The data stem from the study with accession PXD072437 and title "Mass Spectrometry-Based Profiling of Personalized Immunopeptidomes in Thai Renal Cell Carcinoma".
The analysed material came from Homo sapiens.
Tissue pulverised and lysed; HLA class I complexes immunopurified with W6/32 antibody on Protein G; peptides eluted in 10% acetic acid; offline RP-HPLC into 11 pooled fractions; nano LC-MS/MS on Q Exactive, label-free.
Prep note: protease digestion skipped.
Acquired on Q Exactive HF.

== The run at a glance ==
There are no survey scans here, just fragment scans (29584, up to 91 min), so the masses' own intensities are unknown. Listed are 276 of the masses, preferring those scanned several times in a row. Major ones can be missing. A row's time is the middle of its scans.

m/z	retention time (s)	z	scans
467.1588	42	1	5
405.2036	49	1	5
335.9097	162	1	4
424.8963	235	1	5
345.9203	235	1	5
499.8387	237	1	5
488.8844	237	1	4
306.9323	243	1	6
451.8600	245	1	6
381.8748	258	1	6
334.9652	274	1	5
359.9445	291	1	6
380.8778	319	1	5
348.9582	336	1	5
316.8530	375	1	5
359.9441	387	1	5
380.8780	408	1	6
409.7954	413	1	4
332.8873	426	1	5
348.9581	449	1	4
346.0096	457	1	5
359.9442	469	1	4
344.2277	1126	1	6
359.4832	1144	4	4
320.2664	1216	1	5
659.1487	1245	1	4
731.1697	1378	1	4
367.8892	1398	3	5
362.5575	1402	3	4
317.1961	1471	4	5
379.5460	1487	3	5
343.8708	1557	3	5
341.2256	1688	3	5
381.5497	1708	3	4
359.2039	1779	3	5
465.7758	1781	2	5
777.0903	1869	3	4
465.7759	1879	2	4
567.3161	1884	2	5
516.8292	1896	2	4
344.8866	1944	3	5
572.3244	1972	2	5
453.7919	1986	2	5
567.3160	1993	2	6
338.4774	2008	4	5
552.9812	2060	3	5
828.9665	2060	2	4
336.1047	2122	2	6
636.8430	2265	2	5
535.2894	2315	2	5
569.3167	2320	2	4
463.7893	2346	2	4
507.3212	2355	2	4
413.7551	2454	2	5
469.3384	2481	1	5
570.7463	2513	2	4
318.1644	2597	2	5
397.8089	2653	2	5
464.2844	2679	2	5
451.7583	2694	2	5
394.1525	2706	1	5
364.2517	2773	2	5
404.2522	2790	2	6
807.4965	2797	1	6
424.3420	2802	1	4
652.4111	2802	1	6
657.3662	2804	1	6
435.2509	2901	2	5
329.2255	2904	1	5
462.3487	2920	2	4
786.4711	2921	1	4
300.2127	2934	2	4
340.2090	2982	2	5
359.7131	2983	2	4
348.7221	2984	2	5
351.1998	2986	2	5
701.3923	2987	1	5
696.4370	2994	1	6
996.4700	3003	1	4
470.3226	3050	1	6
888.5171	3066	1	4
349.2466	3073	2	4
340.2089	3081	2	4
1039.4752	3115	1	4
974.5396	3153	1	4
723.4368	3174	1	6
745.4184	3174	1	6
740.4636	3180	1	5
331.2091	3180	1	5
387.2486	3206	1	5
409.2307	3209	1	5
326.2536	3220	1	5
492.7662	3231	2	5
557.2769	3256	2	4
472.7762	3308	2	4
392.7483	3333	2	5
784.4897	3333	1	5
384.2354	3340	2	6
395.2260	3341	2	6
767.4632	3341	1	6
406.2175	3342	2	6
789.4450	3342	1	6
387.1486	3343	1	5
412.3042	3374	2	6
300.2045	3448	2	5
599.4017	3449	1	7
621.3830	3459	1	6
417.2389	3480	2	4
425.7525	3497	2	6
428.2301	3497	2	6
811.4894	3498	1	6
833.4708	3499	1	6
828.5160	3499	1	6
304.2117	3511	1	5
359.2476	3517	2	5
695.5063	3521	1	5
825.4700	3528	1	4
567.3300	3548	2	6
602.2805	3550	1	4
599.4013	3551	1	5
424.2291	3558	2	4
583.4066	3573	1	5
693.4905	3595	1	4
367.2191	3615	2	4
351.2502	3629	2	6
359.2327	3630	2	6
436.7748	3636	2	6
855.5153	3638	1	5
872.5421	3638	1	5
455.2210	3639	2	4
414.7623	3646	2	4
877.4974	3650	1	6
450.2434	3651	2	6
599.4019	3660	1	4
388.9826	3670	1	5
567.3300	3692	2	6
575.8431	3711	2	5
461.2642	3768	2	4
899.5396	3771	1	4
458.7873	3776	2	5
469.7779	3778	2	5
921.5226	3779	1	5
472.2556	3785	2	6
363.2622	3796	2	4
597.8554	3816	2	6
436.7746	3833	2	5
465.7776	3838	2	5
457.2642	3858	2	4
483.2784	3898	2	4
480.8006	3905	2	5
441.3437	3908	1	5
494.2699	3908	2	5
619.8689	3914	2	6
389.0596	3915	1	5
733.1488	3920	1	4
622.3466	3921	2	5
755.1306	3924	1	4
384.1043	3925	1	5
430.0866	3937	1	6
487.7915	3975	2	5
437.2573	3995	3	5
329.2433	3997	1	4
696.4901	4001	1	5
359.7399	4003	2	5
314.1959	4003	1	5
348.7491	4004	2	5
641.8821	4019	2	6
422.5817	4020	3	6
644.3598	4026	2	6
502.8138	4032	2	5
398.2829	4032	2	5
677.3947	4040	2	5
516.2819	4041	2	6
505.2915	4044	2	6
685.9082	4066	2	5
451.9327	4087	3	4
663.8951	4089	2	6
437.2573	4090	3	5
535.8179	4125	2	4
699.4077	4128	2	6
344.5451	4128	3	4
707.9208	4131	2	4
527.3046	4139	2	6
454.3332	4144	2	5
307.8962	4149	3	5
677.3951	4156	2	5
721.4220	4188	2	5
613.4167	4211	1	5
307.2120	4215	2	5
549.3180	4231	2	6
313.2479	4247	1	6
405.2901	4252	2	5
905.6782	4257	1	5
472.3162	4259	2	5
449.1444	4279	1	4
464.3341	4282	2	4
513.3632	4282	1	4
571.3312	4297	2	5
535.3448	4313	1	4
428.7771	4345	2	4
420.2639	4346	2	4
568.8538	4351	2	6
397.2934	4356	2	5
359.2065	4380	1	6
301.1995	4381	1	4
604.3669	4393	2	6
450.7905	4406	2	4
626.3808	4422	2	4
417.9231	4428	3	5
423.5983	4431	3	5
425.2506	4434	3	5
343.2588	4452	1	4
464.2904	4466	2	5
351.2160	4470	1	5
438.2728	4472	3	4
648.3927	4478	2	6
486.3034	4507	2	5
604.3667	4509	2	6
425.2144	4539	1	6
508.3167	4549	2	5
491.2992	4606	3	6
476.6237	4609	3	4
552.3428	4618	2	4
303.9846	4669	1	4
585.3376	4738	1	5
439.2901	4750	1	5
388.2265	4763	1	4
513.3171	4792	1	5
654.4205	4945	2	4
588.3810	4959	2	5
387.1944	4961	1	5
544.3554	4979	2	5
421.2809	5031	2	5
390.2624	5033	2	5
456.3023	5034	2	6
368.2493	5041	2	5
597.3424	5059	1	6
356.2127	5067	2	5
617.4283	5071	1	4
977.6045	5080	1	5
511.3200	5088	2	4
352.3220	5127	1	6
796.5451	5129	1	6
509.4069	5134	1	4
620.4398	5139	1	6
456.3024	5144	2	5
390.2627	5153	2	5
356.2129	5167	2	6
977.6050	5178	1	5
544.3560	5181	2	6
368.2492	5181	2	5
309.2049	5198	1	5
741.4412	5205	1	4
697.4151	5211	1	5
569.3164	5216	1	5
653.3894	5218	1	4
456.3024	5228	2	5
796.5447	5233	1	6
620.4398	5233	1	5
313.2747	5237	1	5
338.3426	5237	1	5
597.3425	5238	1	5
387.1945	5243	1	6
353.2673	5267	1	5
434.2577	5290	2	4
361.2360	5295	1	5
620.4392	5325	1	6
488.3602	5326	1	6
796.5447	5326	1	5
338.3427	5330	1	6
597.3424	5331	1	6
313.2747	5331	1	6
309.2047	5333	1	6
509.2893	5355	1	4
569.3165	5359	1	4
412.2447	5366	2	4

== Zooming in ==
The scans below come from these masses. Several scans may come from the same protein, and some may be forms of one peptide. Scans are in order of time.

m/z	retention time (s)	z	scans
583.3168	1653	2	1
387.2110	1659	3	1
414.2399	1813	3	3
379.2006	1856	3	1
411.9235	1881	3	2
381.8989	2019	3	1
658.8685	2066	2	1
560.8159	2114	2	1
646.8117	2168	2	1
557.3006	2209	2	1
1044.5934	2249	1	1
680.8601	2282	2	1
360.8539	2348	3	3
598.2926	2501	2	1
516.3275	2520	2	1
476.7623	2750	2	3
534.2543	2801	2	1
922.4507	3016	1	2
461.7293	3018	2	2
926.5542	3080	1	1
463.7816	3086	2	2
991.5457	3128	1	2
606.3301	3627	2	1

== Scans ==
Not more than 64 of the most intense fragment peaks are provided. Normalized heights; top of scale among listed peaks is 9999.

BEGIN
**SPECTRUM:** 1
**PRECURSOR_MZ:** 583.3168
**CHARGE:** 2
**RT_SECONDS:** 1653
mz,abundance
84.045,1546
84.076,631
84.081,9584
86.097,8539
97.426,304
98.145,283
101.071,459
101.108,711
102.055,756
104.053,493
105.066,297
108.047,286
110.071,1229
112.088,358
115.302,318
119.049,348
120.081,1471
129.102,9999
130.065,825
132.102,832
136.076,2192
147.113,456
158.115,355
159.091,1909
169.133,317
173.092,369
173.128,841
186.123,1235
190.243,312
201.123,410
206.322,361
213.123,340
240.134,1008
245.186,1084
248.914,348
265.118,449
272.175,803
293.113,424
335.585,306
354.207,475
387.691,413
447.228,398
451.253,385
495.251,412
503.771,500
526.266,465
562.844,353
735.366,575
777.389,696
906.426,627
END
Putative peptide: no reliable match

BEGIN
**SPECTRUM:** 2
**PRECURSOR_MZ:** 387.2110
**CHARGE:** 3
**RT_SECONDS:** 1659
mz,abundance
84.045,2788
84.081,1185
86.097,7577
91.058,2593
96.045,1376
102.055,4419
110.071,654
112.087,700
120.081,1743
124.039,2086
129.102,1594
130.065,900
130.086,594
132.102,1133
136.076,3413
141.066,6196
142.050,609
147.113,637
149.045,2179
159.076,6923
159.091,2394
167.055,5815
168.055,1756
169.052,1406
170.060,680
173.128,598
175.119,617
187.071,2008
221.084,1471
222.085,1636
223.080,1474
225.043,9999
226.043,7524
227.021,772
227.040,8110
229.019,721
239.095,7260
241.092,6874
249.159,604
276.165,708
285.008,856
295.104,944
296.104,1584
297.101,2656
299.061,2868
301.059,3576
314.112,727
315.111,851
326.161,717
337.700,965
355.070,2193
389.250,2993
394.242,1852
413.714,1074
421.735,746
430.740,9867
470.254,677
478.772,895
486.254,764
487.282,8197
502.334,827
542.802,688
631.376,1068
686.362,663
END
Putative peptide: GEWRELTRL
Confidence: very strong, 99%
Peak assignments:
* 84.045 = imm E-H2O
* 86.097 = imm L/I
* 102.055 = imm E
* 112.087 = imm R-NH3
* 132.102 = y1
* 159.076 = a2
* 159.091 = imm W
* 187.071 = b2
* 389.250 = y3
* 394.242 = y6^2
* 478.772 = y7-NH3^2
* 487.282 = y7^2
* 502.334 = y4
* 542.802 = y8-H2O^2
* 631.376 = y5

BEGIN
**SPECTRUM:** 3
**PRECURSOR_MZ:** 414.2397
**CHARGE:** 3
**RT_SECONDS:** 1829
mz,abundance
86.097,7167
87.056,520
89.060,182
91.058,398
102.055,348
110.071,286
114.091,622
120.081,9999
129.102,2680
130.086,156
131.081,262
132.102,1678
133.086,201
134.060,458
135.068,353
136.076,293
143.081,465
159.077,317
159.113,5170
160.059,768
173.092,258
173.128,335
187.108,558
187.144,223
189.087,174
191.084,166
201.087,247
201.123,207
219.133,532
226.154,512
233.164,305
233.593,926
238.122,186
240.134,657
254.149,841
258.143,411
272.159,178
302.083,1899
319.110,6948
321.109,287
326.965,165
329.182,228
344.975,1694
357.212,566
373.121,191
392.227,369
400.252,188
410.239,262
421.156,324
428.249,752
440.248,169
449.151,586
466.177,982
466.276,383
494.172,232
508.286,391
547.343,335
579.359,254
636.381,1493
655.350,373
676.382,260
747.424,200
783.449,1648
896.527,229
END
Putative peptide: SVGTIFGIYRK
Confidence: very strong, 99%
Peak assignments:
* 86.097 = imm L/I
* 120.081 = imm F
* 129.102 = y1-H2O
* 130.086 = y1-NH3
* 131.081 = internal GT-CO
* 136.076 = imm Y
* 159.077 = internal GT
* 159.113 = a2
* 187.108 = b2
* 240.134 = internal VGT-H2O
* 254.149 = internal GTI-H2O
* 258.143 = internal VGT
* 272.159 = internal GTI
* 392.227 = y6^2
* 440.248 = b5-H2O
* 466.276 = y3
* 579.359 = y4
* 636.381 = y5
* 783.449 = y6
* 896.527 = y7

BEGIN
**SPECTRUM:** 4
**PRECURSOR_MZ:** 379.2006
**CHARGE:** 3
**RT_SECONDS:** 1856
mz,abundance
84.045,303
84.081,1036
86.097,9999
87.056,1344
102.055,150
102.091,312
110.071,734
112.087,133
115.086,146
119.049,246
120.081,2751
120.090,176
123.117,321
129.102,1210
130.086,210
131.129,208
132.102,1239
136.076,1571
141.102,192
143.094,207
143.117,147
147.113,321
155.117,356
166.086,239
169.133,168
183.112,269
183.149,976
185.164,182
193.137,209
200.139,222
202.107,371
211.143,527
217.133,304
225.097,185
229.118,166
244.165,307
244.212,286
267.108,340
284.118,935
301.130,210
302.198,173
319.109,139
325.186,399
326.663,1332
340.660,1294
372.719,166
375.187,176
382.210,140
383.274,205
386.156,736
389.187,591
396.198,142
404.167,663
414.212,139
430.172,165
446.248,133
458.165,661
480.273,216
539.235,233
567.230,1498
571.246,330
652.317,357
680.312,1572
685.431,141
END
Putative peptide: HEHYIPLNL
Confidence: very strong, 99%
Peak assignments:
* 84.045 = imm E-H2O
* 86.097 = imm L/I
* 87.056 = imm N
* 102.055 = imm E
* 110.071 = imm H
* 132.102 = y1
* 136.076 = imm Y
* 183.149 = internal IP-CO
* 211.143 = internal IP
* 229.118 = y2-NH3
* 267.108 = b2
* 284.118 = b4^2
* 301.130 = internal HY
* 325.186 = internal PLN
* 340.660 = b5^2
* 386.156 = b3-H2O
* 389.187 = b6^2
* 404.167 = b3
* 414.212 = internal HYI
* 430.172 = internal EHY
* 539.235 = a4
* 567.230 = b4
* 652.317 = a5
* 680.312 = b5

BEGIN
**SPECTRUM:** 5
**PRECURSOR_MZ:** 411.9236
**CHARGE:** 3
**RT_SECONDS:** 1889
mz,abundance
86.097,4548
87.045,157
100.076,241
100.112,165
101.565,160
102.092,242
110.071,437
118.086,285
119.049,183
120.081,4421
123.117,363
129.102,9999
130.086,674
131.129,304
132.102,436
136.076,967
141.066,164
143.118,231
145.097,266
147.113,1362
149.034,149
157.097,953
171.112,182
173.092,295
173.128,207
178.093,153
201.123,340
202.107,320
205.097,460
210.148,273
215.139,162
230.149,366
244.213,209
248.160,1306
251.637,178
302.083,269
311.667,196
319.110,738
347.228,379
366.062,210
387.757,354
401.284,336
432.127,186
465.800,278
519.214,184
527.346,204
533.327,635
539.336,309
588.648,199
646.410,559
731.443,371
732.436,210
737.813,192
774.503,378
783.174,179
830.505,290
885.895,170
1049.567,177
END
Putative peptide: GVFGVKISVVTK
Confidence: very strong, 99%
Peak assignments:
* 86.097 = imm L/I
* 120.081 = imm F
* 129.102 = a2
* 130.086 = y1-NH3
* 147.113 = y1
* 157.097 = b2
* 173.128 = internal IS-CO
* 201.123 = internal IS
* 205.097 = internal FG
* 215.139 = y4-NH3^2
* 230.149 = y2-H2O
* 248.160 = y2
* 347.228 = y3
* 387.757 = y7^2
* 465.800 = y9^2
* 533.327 = y5
* 539.336 = y10^2
* 646.410 = y6
* 774.503 = y7

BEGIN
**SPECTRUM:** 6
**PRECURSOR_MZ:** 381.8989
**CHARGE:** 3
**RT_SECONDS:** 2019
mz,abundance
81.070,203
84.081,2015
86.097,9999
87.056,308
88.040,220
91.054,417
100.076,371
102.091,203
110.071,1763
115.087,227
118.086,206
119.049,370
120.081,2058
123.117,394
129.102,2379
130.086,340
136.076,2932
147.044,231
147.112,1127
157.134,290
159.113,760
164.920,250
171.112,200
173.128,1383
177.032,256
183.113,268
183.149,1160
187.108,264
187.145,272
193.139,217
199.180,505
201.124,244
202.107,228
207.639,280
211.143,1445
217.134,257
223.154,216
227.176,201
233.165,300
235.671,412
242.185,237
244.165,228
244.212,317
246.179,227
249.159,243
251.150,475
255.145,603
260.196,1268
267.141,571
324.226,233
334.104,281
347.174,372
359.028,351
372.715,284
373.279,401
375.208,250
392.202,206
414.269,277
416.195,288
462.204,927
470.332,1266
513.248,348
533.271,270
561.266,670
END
Putative peptide: KAM[+15.9949]DVLPILK
Confidence: very strong, 99%
Peak assignments:
* 84.081 = imm K-NH3
* 86.097 = imm L/I
* 88.040 = imm D
* 129.102 = y1-H2O
* 130.086 = y1-NH3
* 147.112 = y1
* 183.113 = b2-NH3
* 187.145 = y3^2
* 235.671 = y4^2
* 242.185 = y2-H2O
* 260.196 = y2
* 324.226 = internal LPI
* 334.104 = internal AM[+15.9949]D
* 347.174 = b3
* 373.279 = y3
* 462.204 = b4
* 470.332 = y4
* 533.271 = a5
* 561.266 = b5

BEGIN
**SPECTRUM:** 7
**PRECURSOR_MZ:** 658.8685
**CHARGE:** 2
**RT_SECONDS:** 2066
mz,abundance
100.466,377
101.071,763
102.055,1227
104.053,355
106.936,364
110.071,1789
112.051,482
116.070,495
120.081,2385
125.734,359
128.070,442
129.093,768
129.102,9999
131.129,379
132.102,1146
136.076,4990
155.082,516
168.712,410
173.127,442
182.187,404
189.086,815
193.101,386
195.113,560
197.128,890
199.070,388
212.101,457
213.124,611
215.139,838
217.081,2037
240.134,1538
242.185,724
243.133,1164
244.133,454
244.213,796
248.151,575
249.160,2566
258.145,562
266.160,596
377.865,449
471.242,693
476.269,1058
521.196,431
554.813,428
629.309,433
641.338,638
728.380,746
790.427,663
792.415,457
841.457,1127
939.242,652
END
Putative peptide: KELEEVLKSEL
Confidence: very strong, 99%
Peak assignments:
* 102.055 = imm E
* 132.102 = y1
* 240.134 = b2-H2O
* 243.133 = y2-H2O
* 258.145 = b2
* 476.269 = y4
* 629.309 = b5
* 728.380 = b6
* 841.457 = b7

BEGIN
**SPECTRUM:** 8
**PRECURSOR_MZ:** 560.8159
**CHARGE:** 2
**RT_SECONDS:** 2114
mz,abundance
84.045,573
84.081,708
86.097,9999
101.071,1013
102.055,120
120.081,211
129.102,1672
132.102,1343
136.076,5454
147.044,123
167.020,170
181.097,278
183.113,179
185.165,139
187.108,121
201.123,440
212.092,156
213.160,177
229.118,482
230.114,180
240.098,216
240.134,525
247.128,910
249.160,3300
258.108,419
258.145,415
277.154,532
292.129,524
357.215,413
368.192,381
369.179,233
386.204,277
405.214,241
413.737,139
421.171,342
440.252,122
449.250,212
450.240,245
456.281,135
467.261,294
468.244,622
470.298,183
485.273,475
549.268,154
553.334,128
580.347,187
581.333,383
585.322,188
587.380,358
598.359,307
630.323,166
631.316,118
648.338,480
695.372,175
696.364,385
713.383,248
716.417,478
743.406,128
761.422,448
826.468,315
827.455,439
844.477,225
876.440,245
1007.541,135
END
Putative peptide: IYQEKVLDL
Confidence: very strong, 99%
Peak assignments:
* 84.045 = imm E-H2O
* 84.081 = imm K-NH3
* 86.097 = imm L/I
* 101.071 = imm Q
* 102.055 = imm E
* 132.102 = y1
* 136.076 = imm Y
* 185.165 = internal VL-CO
* 213.160 = internal VL
* 229.118 = y2-H2O
* 230.114 = internal QE-CO
* 240.098 = internal QE-H2O
* 240.134 = internal EK-H2O
* 247.128 = y2
* 249.160 = a2
* 258.108 = internal QE
* 258.145 = internal EK
* 277.154 = b2
* 292.129 = internal YQ
* 357.215 = internal EKV
* 368.192 = internal QEK-H2O
* 386.204 = internal QEK
* 405.214 = b3
* 413.737 = y7-H2O^2
* 421.171 = internal YQE
* 456.281 = internal KVLD
* 470.298 = internal EKVL
* 485.273 = internal QEKV
* 549.268 = internal YQEK
* 587.380 = y5
* 716.417 = y6
* 743.406 = b6-H2O
* 761.422 = b6
* 826.468 = y7-H2O
* 827.455 = y7-NH3
* 844.477 = y7
* 1007.541 = y8

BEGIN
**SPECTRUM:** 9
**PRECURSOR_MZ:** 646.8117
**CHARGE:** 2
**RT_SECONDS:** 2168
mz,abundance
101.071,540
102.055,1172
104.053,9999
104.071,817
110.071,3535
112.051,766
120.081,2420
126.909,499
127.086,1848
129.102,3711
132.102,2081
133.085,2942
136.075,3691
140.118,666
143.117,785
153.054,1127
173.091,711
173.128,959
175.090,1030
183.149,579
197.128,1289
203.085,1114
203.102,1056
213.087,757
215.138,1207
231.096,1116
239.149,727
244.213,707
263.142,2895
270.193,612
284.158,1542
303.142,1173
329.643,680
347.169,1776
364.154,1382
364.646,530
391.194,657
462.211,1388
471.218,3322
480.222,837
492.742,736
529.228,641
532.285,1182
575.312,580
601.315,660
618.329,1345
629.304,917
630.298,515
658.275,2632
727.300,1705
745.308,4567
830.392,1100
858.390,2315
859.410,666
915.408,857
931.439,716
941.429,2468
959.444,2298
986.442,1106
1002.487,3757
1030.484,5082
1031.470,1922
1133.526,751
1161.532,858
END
Putative peptide: REENESLTAML
Confidence: very strong, 99%
Peak assignments:
* 102.055 = imm E
* 104.053 = imm M
* 132.102 = y1
* 173.091 = internal TA
* 175.090 = internal AM-CO
* 197.128 = internal LT-H2O
* 203.085 = internal AM
* 215.138 = internal LT
* 263.142 = y2
* 329.643 = b5^2
* 364.154 = b6-H2O^2
* 364.646 = b6-NH3^2
* 471.218 = b8-H2O^2
* 480.222 = b8^2
* 529.228 = b4
* 658.275 = b5
* 727.300 = b6-H2O
* 745.308 = b6
* 858.390 = b7
* 941.429 = b8-H2O
* 959.444 = b8
* 1002.487 = a9
* 1030.484 = b9
* 1133.526 = a10
* 1161.532 = b10

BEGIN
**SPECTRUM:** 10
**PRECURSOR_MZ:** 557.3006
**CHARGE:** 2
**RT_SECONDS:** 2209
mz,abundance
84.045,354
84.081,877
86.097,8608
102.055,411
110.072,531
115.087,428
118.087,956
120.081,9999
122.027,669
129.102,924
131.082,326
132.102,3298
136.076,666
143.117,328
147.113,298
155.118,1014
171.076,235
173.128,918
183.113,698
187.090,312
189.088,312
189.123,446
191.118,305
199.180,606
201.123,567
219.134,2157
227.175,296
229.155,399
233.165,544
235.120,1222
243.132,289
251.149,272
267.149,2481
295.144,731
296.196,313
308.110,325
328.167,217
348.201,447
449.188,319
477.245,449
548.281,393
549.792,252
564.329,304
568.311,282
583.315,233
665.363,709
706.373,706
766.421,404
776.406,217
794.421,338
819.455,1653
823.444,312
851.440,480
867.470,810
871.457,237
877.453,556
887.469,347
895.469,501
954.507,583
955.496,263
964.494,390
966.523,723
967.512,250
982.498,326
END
Putative peptide: FFIRETTSL
Confidence: very strong, 99%
Peak assignments:
* 84.045 = imm E-H2O
* 86.097 = imm L/I
* 102.055 = imm E
* 120.081 = imm F
* 132.102 = y1
* 171.076 = internal TS-H2O
* 189.088 = internal TS
* 201.123 = y2-H2O
* 219.134 = y2
* 267.149 = a2
* 295.144 = b2
* 564.329 = b4
* 706.373 = y6
* 766.421 = a6
* 776.406 = b6-H2O
* 794.421 = b6
* 819.455 = y7
* 867.470 = a7
* 877.453 = b7-H2O
* 895.469 = b7
* 954.507 = a8
* 964.494 = b8-H2O
* 966.523 = y8
* 982.498 = b8

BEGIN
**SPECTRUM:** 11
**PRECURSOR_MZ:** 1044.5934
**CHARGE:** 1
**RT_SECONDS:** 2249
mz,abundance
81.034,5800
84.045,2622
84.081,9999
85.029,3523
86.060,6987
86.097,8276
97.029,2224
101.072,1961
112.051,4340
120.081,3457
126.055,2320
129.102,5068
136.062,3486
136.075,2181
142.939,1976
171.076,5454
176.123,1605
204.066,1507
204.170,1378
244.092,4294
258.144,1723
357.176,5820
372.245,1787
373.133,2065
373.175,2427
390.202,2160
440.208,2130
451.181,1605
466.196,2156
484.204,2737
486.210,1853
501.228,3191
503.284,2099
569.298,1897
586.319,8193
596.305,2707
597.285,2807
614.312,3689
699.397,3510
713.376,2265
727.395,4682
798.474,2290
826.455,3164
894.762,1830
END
Putative peptide: KEDQILVSL
Confidence: very strong, 99%
Peak assignments:
* 84.045 = imm E-H2O
* 84.081 = imm K-NH3
* 86.097 = imm L/I
* 101.072 = imm Q
* 258.144 = b2
* 357.176 = internal DQI
* 373.133 = internal EDQ
* 484.204 = b4-NH3
* 501.228 = b4
* 586.319 = a5
* 596.305 = b5-H2O
* 597.285 = b5-NH3
* 614.312 = b5
* 699.397 = a6
* 727.395 = b6
* 798.474 = a7
* 826.455 = b7

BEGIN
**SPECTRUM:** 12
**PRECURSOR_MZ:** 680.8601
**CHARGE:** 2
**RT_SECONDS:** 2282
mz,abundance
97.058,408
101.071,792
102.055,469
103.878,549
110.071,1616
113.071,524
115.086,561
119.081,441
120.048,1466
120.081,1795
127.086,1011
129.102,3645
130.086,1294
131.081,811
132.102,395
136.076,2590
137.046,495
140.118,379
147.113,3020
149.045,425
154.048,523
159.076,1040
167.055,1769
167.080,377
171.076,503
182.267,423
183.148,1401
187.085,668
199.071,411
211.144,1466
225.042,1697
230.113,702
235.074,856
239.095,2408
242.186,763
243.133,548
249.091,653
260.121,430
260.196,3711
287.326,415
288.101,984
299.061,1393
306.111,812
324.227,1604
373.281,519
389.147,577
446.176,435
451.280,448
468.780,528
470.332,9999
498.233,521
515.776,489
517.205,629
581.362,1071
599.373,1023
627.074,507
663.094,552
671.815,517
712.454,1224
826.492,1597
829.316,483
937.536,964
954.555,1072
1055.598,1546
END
Putative peptide: ASM[+15.9949]TQNLEPLLK
Confidence: very strong, 99%
Peak assignments:
* 101.071 = imm Q
* 102.055 = imm E
* 129.102 = y1-H2O
* 130.086 = y1-NH3
* 131.081 = a2
* 147.113 = y1
* 159.076 = b2
* 183.148 = internal PL-CO
* 211.144 = internal PL
* 230.113 = internal TQ
* 235.074 = internal SM[+15.9949]
* 242.186 = y2-H2O
* 243.133 = internal LE
* 249.091 = internal M[+15.9949]T
* 260.196 = y2
* 288.101 = b3-H2O
* 306.111 = b3
* 324.227 = internal PLL
* 373.281 = y3
* 389.147 = b4-H2O
* 468.780 = y8-H2O^2
* 470.332 = y4
* 517.205 = b5-H2O
* 581.362 = y5-H2O
* 599.373 = y5
* 712.454 = y6
* 826.492 = y7
* 937.536 = y8-NH3
* 954.555 = y8
* 1055.598 = y9

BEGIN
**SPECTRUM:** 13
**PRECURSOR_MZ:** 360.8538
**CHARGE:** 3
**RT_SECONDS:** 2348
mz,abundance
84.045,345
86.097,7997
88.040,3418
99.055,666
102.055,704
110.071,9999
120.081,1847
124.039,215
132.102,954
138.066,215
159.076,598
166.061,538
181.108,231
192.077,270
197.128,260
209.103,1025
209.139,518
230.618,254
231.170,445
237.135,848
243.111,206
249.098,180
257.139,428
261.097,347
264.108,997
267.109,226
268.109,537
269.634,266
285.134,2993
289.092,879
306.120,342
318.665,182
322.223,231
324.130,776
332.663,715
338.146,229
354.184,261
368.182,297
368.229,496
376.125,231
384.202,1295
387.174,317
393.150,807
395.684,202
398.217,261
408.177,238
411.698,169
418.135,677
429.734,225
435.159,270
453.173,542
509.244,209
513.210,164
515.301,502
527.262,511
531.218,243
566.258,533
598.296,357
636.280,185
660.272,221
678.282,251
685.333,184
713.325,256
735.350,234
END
Putative peptide: DAHELFHVI
Confidence: very strong, 99%
Peak assignments:
* 84.045 = imm E-H2O
* 86.097 = imm L/I
* 88.040 = a1
* 102.055 = imm E
* 110.071 = imm H
* 120.081 = imm F
* 132.102 = y1
* 159.076 = a2
* 181.108 = internal AH-CO
* 209.103 = internal AH
* 209.139 = internal HV-CO
* 231.170 = y2
* 237.135 = internal HV
* 249.098 = internal HE-H2O
* 257.139 = internal FH-CO
* 267.109 = internal HE
* 285.134 = internal FH
* 306.120 = b3-H2O
* 324.130 = b3
* 338.146 = internal AHE
* 368.229 = y3
* 384.202 = internal FHV
* 398.217 = internal LFH
* 435.159 = b4-H2O
* 453.173 = b4
* 515.301 = y4
* 527.262 = internal HELF
* 566.258 = b5
* 685.333 = a6
* 713.325 = b6

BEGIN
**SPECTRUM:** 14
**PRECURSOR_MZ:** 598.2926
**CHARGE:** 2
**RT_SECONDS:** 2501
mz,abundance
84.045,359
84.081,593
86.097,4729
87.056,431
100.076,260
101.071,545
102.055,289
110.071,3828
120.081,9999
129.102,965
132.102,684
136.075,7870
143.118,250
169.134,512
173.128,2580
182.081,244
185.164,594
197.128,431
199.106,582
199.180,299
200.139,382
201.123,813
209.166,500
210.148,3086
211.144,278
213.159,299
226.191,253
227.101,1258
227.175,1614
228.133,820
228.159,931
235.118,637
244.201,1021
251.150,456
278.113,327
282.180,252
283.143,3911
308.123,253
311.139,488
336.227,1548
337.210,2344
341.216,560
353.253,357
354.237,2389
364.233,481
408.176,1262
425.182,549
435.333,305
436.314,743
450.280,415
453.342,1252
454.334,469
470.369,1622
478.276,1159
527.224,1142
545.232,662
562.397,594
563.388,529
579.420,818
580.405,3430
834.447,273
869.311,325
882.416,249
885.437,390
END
Putative peptide: FYNLIHPEY
Confidence: strong, 90%
Peak assignments:
* 84.045 = imm E-H2O
* 86.097 = imm L/I
* 87.056 = imm N
* 102.055 = imm E
* 110.071 = imm H
* 120.081 = imm F
* 136.075 = imm Y
* 182.081 = y1
* 199.106 = internal PE-CO
* 199.180 = internal LI-CO
* 200.139 = internal NL-CO
* 227.101 = internal PE
* 227.175 = internal LI
* 228.133 = internal NL
* 235.118 = internal HP
* 251.150 = internal IH
* 278.113 = internal YN
* 283.143 = a2
* 311.139 = b2
* 341.216 = internal NLI
* 364.233 = internal LIH
* 408.176 = y3
* 425.182 = b3
* 478.276 = internal NLIH
* 527.224 = y4-H2O
* 545.232 = y4
* 885.437 = y7

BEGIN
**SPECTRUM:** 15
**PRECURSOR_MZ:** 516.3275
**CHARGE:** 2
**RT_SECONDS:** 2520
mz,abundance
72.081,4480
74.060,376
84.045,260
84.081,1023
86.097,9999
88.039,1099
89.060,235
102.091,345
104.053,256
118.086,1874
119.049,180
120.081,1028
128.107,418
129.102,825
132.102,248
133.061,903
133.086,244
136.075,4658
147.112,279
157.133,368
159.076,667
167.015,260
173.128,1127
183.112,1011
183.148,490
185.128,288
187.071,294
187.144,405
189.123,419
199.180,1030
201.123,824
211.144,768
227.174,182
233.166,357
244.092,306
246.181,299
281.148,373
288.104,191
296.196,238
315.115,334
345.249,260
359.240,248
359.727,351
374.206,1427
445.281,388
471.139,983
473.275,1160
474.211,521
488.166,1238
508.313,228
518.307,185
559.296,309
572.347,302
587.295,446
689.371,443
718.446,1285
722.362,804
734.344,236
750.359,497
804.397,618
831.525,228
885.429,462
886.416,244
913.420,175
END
Putative peptide: VTIPLYVVK
Confidence: strong, 90%
Peak assignments:
* 72.081 = imm V
* 74.060 = imm T
* 84.081 = imm K-NH3
* 86.097 = imm L/I
* 129.102 = y1-H2O
* 136.075 = imm Y
* 147.112 = y1
* 173.128 = a2
* 183.112 = b2-H2O
* 183.148 = internal IP-CO
* 201.123 = b2
* 211.144 = internal IP
* 246.181 = y2
* 296.196 = b3-H2O
* 345.249 = y3
* 359.727 = y6^2
* 374.206 = internal PLY
* 473.275 = internal PLYV
* 508.313 = y4
* 718.446 = y6
* 831.525 = y7

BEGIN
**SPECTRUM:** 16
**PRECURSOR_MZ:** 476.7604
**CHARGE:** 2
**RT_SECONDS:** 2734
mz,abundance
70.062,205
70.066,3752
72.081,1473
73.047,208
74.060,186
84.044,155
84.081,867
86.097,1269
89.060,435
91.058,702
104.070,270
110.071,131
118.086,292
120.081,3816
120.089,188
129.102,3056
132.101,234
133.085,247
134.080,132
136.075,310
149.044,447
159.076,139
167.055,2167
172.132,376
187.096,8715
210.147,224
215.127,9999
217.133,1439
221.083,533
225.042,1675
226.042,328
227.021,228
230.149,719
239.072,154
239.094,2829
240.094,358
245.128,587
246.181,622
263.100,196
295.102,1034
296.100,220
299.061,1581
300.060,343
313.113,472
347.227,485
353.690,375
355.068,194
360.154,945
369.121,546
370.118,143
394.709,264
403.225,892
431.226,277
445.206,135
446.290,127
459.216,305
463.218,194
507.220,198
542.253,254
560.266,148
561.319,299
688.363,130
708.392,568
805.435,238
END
Putative peptide: FPFDVTKV
Confidence: very strong, 99%
Peak assignments:
* 70.066 = imm P
* 72.081 = imm V
* 74.060 = imm T
* 84.081 = imm K-NH3
* 118.086 = y1
* 120.081 = imm F
* 217.133 = a2
* 245.128 = b2
* 246.181 = y2
* 347.227 = y3
* 360.154 = internal PFD
* 394.709 = y7-NH3^2
* 403.225 = y7^2
* 446.290 = y4
* 463.218 = internal FDVT
* 507.220 = b4
* 560.266 = internal PFDVT
* 561.319 = y5
* 688.363 = internal PFDVTK
* 708.392 = y6
* 805.435 = y7

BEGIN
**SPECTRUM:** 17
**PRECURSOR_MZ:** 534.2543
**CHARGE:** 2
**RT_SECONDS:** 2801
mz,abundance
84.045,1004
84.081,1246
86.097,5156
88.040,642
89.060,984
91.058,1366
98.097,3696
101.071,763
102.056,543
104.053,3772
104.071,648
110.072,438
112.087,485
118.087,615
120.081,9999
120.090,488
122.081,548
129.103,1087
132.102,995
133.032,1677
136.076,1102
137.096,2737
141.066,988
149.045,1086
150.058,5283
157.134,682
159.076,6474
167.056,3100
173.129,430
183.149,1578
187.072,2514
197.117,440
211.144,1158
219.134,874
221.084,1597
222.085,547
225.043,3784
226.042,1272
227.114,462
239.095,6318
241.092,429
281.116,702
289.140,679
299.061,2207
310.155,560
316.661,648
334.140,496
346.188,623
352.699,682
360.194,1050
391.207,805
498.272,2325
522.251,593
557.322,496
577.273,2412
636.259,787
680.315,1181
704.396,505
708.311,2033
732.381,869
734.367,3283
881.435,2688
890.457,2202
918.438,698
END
Putative peptide: DAFSRMPLM
Confidence: very strong, 98%
Peak assignments:
* 86.097 = imm L/I
* 88.040 = a1
* 104.053 = imm M
* 112.087 = imm R-NH3
* 120.081 = imm F
* 150.058 = y1
* 159.076 = a2
* 183.149 = internal PL-CO
* 187.072 = b2
* 211.144 = internal PL
* 289.140 = b5^2
* 334.140 = b3
* 360.194 = y3
* 391.207 = internal FSR
* 522.251 = internal FSRM
* 577.273 = b5
* 680.315 = a6
* 708.311 = b6
* 734.367 = y6
* 881.435 = y7

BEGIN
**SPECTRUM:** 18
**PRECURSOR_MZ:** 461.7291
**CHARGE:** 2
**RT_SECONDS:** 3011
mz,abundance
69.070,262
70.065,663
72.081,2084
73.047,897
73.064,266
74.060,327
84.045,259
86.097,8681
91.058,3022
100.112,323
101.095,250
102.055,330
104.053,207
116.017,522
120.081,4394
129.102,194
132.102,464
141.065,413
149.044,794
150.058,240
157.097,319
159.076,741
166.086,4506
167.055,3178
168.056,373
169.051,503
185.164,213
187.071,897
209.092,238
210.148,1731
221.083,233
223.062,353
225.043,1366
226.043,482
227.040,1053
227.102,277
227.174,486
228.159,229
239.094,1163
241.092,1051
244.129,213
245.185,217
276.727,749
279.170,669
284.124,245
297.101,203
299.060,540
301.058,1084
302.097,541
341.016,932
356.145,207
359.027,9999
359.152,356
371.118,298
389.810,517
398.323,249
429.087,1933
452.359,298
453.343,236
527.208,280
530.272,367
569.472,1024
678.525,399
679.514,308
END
Putative peptide: GEDSVGVIF
Confidence: strong, 85%
Peak assignments:
* 72.081 = imm V
* 84.045 = imm E-H2O
* 86.097 = imm L/I
* 102.055 = imm E
* 120.081 = imm F
* 159.076 = a2
* 166.086 = y1
* 187.071 = b2
* 244.129 = internal SVG
* 279.170 = y2
* 302.097 = b3
* 371.118 = b4-H2O
* 527.208 = b6-H2O

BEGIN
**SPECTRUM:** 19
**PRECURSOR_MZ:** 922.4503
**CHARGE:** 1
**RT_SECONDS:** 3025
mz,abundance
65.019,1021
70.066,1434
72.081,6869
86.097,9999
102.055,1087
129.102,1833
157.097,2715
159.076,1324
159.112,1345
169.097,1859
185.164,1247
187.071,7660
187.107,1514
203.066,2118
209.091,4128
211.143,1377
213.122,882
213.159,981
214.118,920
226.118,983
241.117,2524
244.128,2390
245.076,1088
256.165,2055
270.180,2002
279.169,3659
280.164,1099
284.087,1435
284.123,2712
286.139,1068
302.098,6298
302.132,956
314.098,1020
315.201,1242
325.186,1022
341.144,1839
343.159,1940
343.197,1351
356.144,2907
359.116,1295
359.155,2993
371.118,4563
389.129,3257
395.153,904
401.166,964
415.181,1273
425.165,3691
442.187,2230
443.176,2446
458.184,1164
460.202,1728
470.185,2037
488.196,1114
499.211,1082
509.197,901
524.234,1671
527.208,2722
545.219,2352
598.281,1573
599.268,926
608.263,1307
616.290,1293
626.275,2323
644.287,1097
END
The same neutral mass as scan 18, in a different charge state and at about the same time. Recurring here: scan 18's b2, b3 and y2.
Putative peptide: GEDSVGVIF
Confidence: very strong, 99%
Peak assignments:
* 72.081 = imm V
* 86.097 = imm L/I
* 102.055 = imm E
* 129.102 = internal VG-CO
* 157.097 = internal VG
* 159.076 = a2
* 159.112 = internal SV-CO
* 169.097 = internal SV-H2O
* 185.164 = internal VI-CO
* 187.071 = b2
* 187.107 = internal SV
* 203.066 = internal DS
* 213.159 = internal VI
* 226.118 = internal SVG-H2O
* 244.128 = internal SVG
* 245.076 = internal ED
* 256.165 = internal VGV
* 270.180 = internal GVI
* 279.169 = y2
* 284.123 = internal DSV-H2O
* 302.098 = b3
* 302.132 = internal DSV
* 343.197 = internal SVGV
* 359.155 = internal DSVG
* 371.118 = b4-H2O
* 389.129 = b4
* 460.202 = a5
* 470.185 = b5-H2O
* 488.196 = b5
* 527.208 = b6-H2O
* 545.219 = b6
* 616.290 = a7
* 626.275 = b7-H2O
* 644.287 = b7

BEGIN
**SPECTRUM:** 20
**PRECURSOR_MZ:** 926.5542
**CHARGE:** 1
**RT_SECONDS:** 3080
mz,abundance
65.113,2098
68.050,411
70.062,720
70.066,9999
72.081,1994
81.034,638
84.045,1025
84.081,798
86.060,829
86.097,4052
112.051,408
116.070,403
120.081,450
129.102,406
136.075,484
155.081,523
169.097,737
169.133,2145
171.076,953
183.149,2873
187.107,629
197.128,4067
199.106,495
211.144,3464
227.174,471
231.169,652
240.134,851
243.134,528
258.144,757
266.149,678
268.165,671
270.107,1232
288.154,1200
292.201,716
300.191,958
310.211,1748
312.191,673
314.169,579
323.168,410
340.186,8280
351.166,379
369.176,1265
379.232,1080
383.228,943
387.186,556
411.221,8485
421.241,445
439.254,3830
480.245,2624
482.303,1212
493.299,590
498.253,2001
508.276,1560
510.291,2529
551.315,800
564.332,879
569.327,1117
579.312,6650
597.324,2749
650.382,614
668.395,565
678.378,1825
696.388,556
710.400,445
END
Putative peptide: VPLEASVLV
Confidence: very strong, 99%
Peak assignments:
* 70.066 = imm P
* 72.081 = imm V
* 84.045 = imm E-H2O
* 86.097 = imm L/I
* 169.097 = internal SV-H2O
* 169.133 = a2
* 183.149 = internal PL-CO
* 187.107 = internal SV
* 197.128 = b2
* 211.144 = internal PL
* 231.169 = y2
* 240.134 = internal ASV-H2O
* 243.134 = internal LE
* 258.144 = internal ASV
* 300.191 = internal SVL
* 310.211 = b3
* 314.169 = internal LEA
* 340.186 = internal PLE
* 387.186 = internal EASV
* 411.221 = internal PLEA
* 421.241 = b4-H2O
* 439.254 = b4
* 498.253 = internal PLEAS
* 510.291 = b5
* 569.327 = a6
* 579.312 = b6-H2O
* 597.324 = b6
* 668.395 = a7
* 678.378 = b7-H2O
* 696.388 = b7

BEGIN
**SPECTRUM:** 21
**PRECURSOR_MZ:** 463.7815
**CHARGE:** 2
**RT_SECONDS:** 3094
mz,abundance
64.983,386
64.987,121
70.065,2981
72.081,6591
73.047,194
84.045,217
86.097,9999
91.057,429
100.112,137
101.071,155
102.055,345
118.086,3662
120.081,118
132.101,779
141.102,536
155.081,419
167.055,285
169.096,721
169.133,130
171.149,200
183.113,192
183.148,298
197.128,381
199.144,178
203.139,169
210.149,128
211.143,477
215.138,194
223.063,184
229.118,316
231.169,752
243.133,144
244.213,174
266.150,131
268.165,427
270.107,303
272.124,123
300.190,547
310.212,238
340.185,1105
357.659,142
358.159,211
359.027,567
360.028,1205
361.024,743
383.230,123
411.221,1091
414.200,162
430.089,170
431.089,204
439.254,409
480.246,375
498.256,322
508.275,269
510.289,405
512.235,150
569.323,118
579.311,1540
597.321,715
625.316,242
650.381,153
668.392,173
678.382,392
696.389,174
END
The same neutral mass as scan 20, in a different charge state and at about the same time. The peaks in common include that scan's b2, b3, b4, b5, b6, b7 and y2.
Putative peptide: VPLEASVLV
Confidence: very strong, 99%
Peak assignments:
* 70.065 = imm P
* 72.081 = imm V
* 84.045 = imm E-H2O
* 86.097 = imm L/I
* 102.055 = imm E
* 118.086 = y1
* 169.133 = a2
* 183.148 = internal PL-CO
* 197.128 = b2
* 211.143 = internal PL
* 215.138 = internal LE-CO
* 231.169 = y2
* 243.133 = internal LE
* 300.190 = internal SVL
* 310.212 = b3
* 340.185 = internal PLE
* 411.221 = internal PLEA
* 439.254 = b4
* 498.256 = internal PLEAS
* 510.289 = b5
* 569.323 = a6
* 579.311 = b6-H2O
* 597.321 = b6
* 668.392 = a7
* 678.382 = b7-H2O
* 696.389 = b7

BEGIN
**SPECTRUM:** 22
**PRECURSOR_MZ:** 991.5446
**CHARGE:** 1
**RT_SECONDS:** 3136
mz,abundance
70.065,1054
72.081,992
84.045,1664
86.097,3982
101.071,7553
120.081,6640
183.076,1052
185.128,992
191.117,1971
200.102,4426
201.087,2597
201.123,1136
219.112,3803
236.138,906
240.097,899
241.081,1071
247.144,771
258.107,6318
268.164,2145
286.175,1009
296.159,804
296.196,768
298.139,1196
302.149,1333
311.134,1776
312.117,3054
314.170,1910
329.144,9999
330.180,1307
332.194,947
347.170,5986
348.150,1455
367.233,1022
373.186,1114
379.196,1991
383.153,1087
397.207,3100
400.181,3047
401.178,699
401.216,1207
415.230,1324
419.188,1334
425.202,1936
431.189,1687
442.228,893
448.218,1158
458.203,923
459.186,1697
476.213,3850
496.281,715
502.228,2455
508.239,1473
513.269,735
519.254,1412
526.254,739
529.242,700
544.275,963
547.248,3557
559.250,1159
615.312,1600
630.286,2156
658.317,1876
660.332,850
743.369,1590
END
Putative peptide: FAQEALTVL
Confidence: very strong, 98%
Peak assignments:
* 72.081 = imm V
* 84.045 = imm E-H2O
* 86.097 = imm L/I
* 101.071 = imm Q
* 120.081 = imm F
* 191.117 = a2
* 219.112 = b2
* 268.164 = internal ALT-H2O
* 286.175 = internal ALT
* 296.159 = internal EAL-H2O
* 311.134 = internal AQE-H2O
* 314.170 = internal EAL
* 329.144 = internal AQE
* 347.170 = b3
* 400.181 = internal AQEA
* 442.228 = internal QEAL
* 448.218 = a4
* 458.203 = b4-H2O
* 459.186 = b4-NH3
* 476.213 = b4
* 519.254 = a5
* 529.242 = b5-H2O
* 547.248 = b5
* 660.332 = b6
* 743.369 = b7-H2O

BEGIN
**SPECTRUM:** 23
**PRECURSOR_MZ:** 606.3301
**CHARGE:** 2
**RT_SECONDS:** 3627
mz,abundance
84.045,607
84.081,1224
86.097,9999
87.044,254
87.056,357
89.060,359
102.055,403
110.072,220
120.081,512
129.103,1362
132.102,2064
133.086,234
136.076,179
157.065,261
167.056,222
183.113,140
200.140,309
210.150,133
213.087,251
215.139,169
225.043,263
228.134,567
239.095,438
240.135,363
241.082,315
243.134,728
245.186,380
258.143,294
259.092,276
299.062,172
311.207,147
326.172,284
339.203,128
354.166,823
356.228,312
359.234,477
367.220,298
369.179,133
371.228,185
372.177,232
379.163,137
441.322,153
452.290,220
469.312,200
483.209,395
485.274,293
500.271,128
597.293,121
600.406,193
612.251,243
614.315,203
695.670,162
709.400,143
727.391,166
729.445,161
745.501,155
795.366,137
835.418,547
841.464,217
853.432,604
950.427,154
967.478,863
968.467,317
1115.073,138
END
Putative peptide: [-17.0265]-QELEEKLNIL
Confidence: very strong, 99%
Peak assignments:
* 84.045 = a1
* 84.081 = imm K-NH3
* 86.097 = imm L/I
* 87.056 = imm N
* 102.055 = imm E
* 132.102 = y1
* 200.140 = internal LN-CO
* 213.087 = a2
* 215.139 = internal EL-CO
* 228.134 = internal LN
* 240.135 = internal EK-H2O
* 241.082 = b2
* 243.134 = internal EL
* 245.186 = y2
* 258.143 = internal EK
* 259.092 = internal EE
* 326.172 = a3
* 354.166 = b3
* 356.228 = y6-H2O^2
* 359.234 = y3
* 371.228 = internal EKL
* 372.177 = internal ELE
* 469.312 = internal KLNI
* 483.209 = b4
* 485.274 = internal EKLN
* 500.271 = internal LEEK
* 600.406 = y5
* 612.251 = b5
* 729.445 = y6
* 835.418 = b7-H2O
* 841.464 = y7-NH3
* 853.432 = b7
* 967.478 = b8

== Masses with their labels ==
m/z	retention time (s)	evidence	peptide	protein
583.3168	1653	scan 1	unassigned	-
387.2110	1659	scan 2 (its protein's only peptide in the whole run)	GEWRELTRL	KBTBD11 (rests on one peptide)
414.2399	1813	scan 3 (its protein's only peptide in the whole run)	SVGTIFGIYRK	FBP1 (rests on one peptide)
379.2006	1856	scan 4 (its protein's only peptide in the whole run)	HEHYIPLNL	DOCK11 (or a close relative) (rests on one peptide)
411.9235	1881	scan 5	GVFGVKISVVTK	ABR
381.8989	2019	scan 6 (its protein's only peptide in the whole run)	KAM[+15.9949]DVLPILK	TRIO (rests on one peptide)
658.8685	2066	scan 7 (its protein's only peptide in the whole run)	KELEEVLKSEL	ANXA13 (rests on one peptide)
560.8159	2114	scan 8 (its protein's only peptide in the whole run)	IYQEKVLDL	KIF22 (rests on one peptide)
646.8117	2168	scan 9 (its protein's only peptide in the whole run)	REENESLTAML	MCC (rests on one peptide)
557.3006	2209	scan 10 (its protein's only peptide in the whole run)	FFIRETTSL	C2CD5 (rests on one peptide)
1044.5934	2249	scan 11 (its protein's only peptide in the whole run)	KEDQILVSL	TBC1D5 (rests on one peptide)
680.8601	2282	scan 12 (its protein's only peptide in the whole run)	ASM[+15.9949]TQNLEPLLK	TMEM161A (rests on one peptide)
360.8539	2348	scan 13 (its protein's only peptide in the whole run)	DAHELFHVI	USP30 (rests on one peptide)
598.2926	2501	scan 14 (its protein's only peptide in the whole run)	FYNLIHPEY	PIEZO2 (rests on one peptide)
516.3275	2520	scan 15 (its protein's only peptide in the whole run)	VTIPLYVVK	F2RL1 (rests on one peptide)
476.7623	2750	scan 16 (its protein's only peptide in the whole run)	FPFDVTKV	RBM12B (rests on one peptide)
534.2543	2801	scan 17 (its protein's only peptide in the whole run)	DAFSRMPLM	KMT2C (rests on one peptide)
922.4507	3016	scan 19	GEDSVGVIF	PIK3CB
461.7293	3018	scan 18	GEDSVGVIF	PIK3CB
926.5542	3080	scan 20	VPLEASVLV	HSPG2
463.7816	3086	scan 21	VPLEASVLV	HSPG2
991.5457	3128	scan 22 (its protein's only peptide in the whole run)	FAQEALTVL	PPP2R1A (rests on one peptide)
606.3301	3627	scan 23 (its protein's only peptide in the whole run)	[-17.0265]-QELEEKLNIL	APOL1 (rests on one peptide)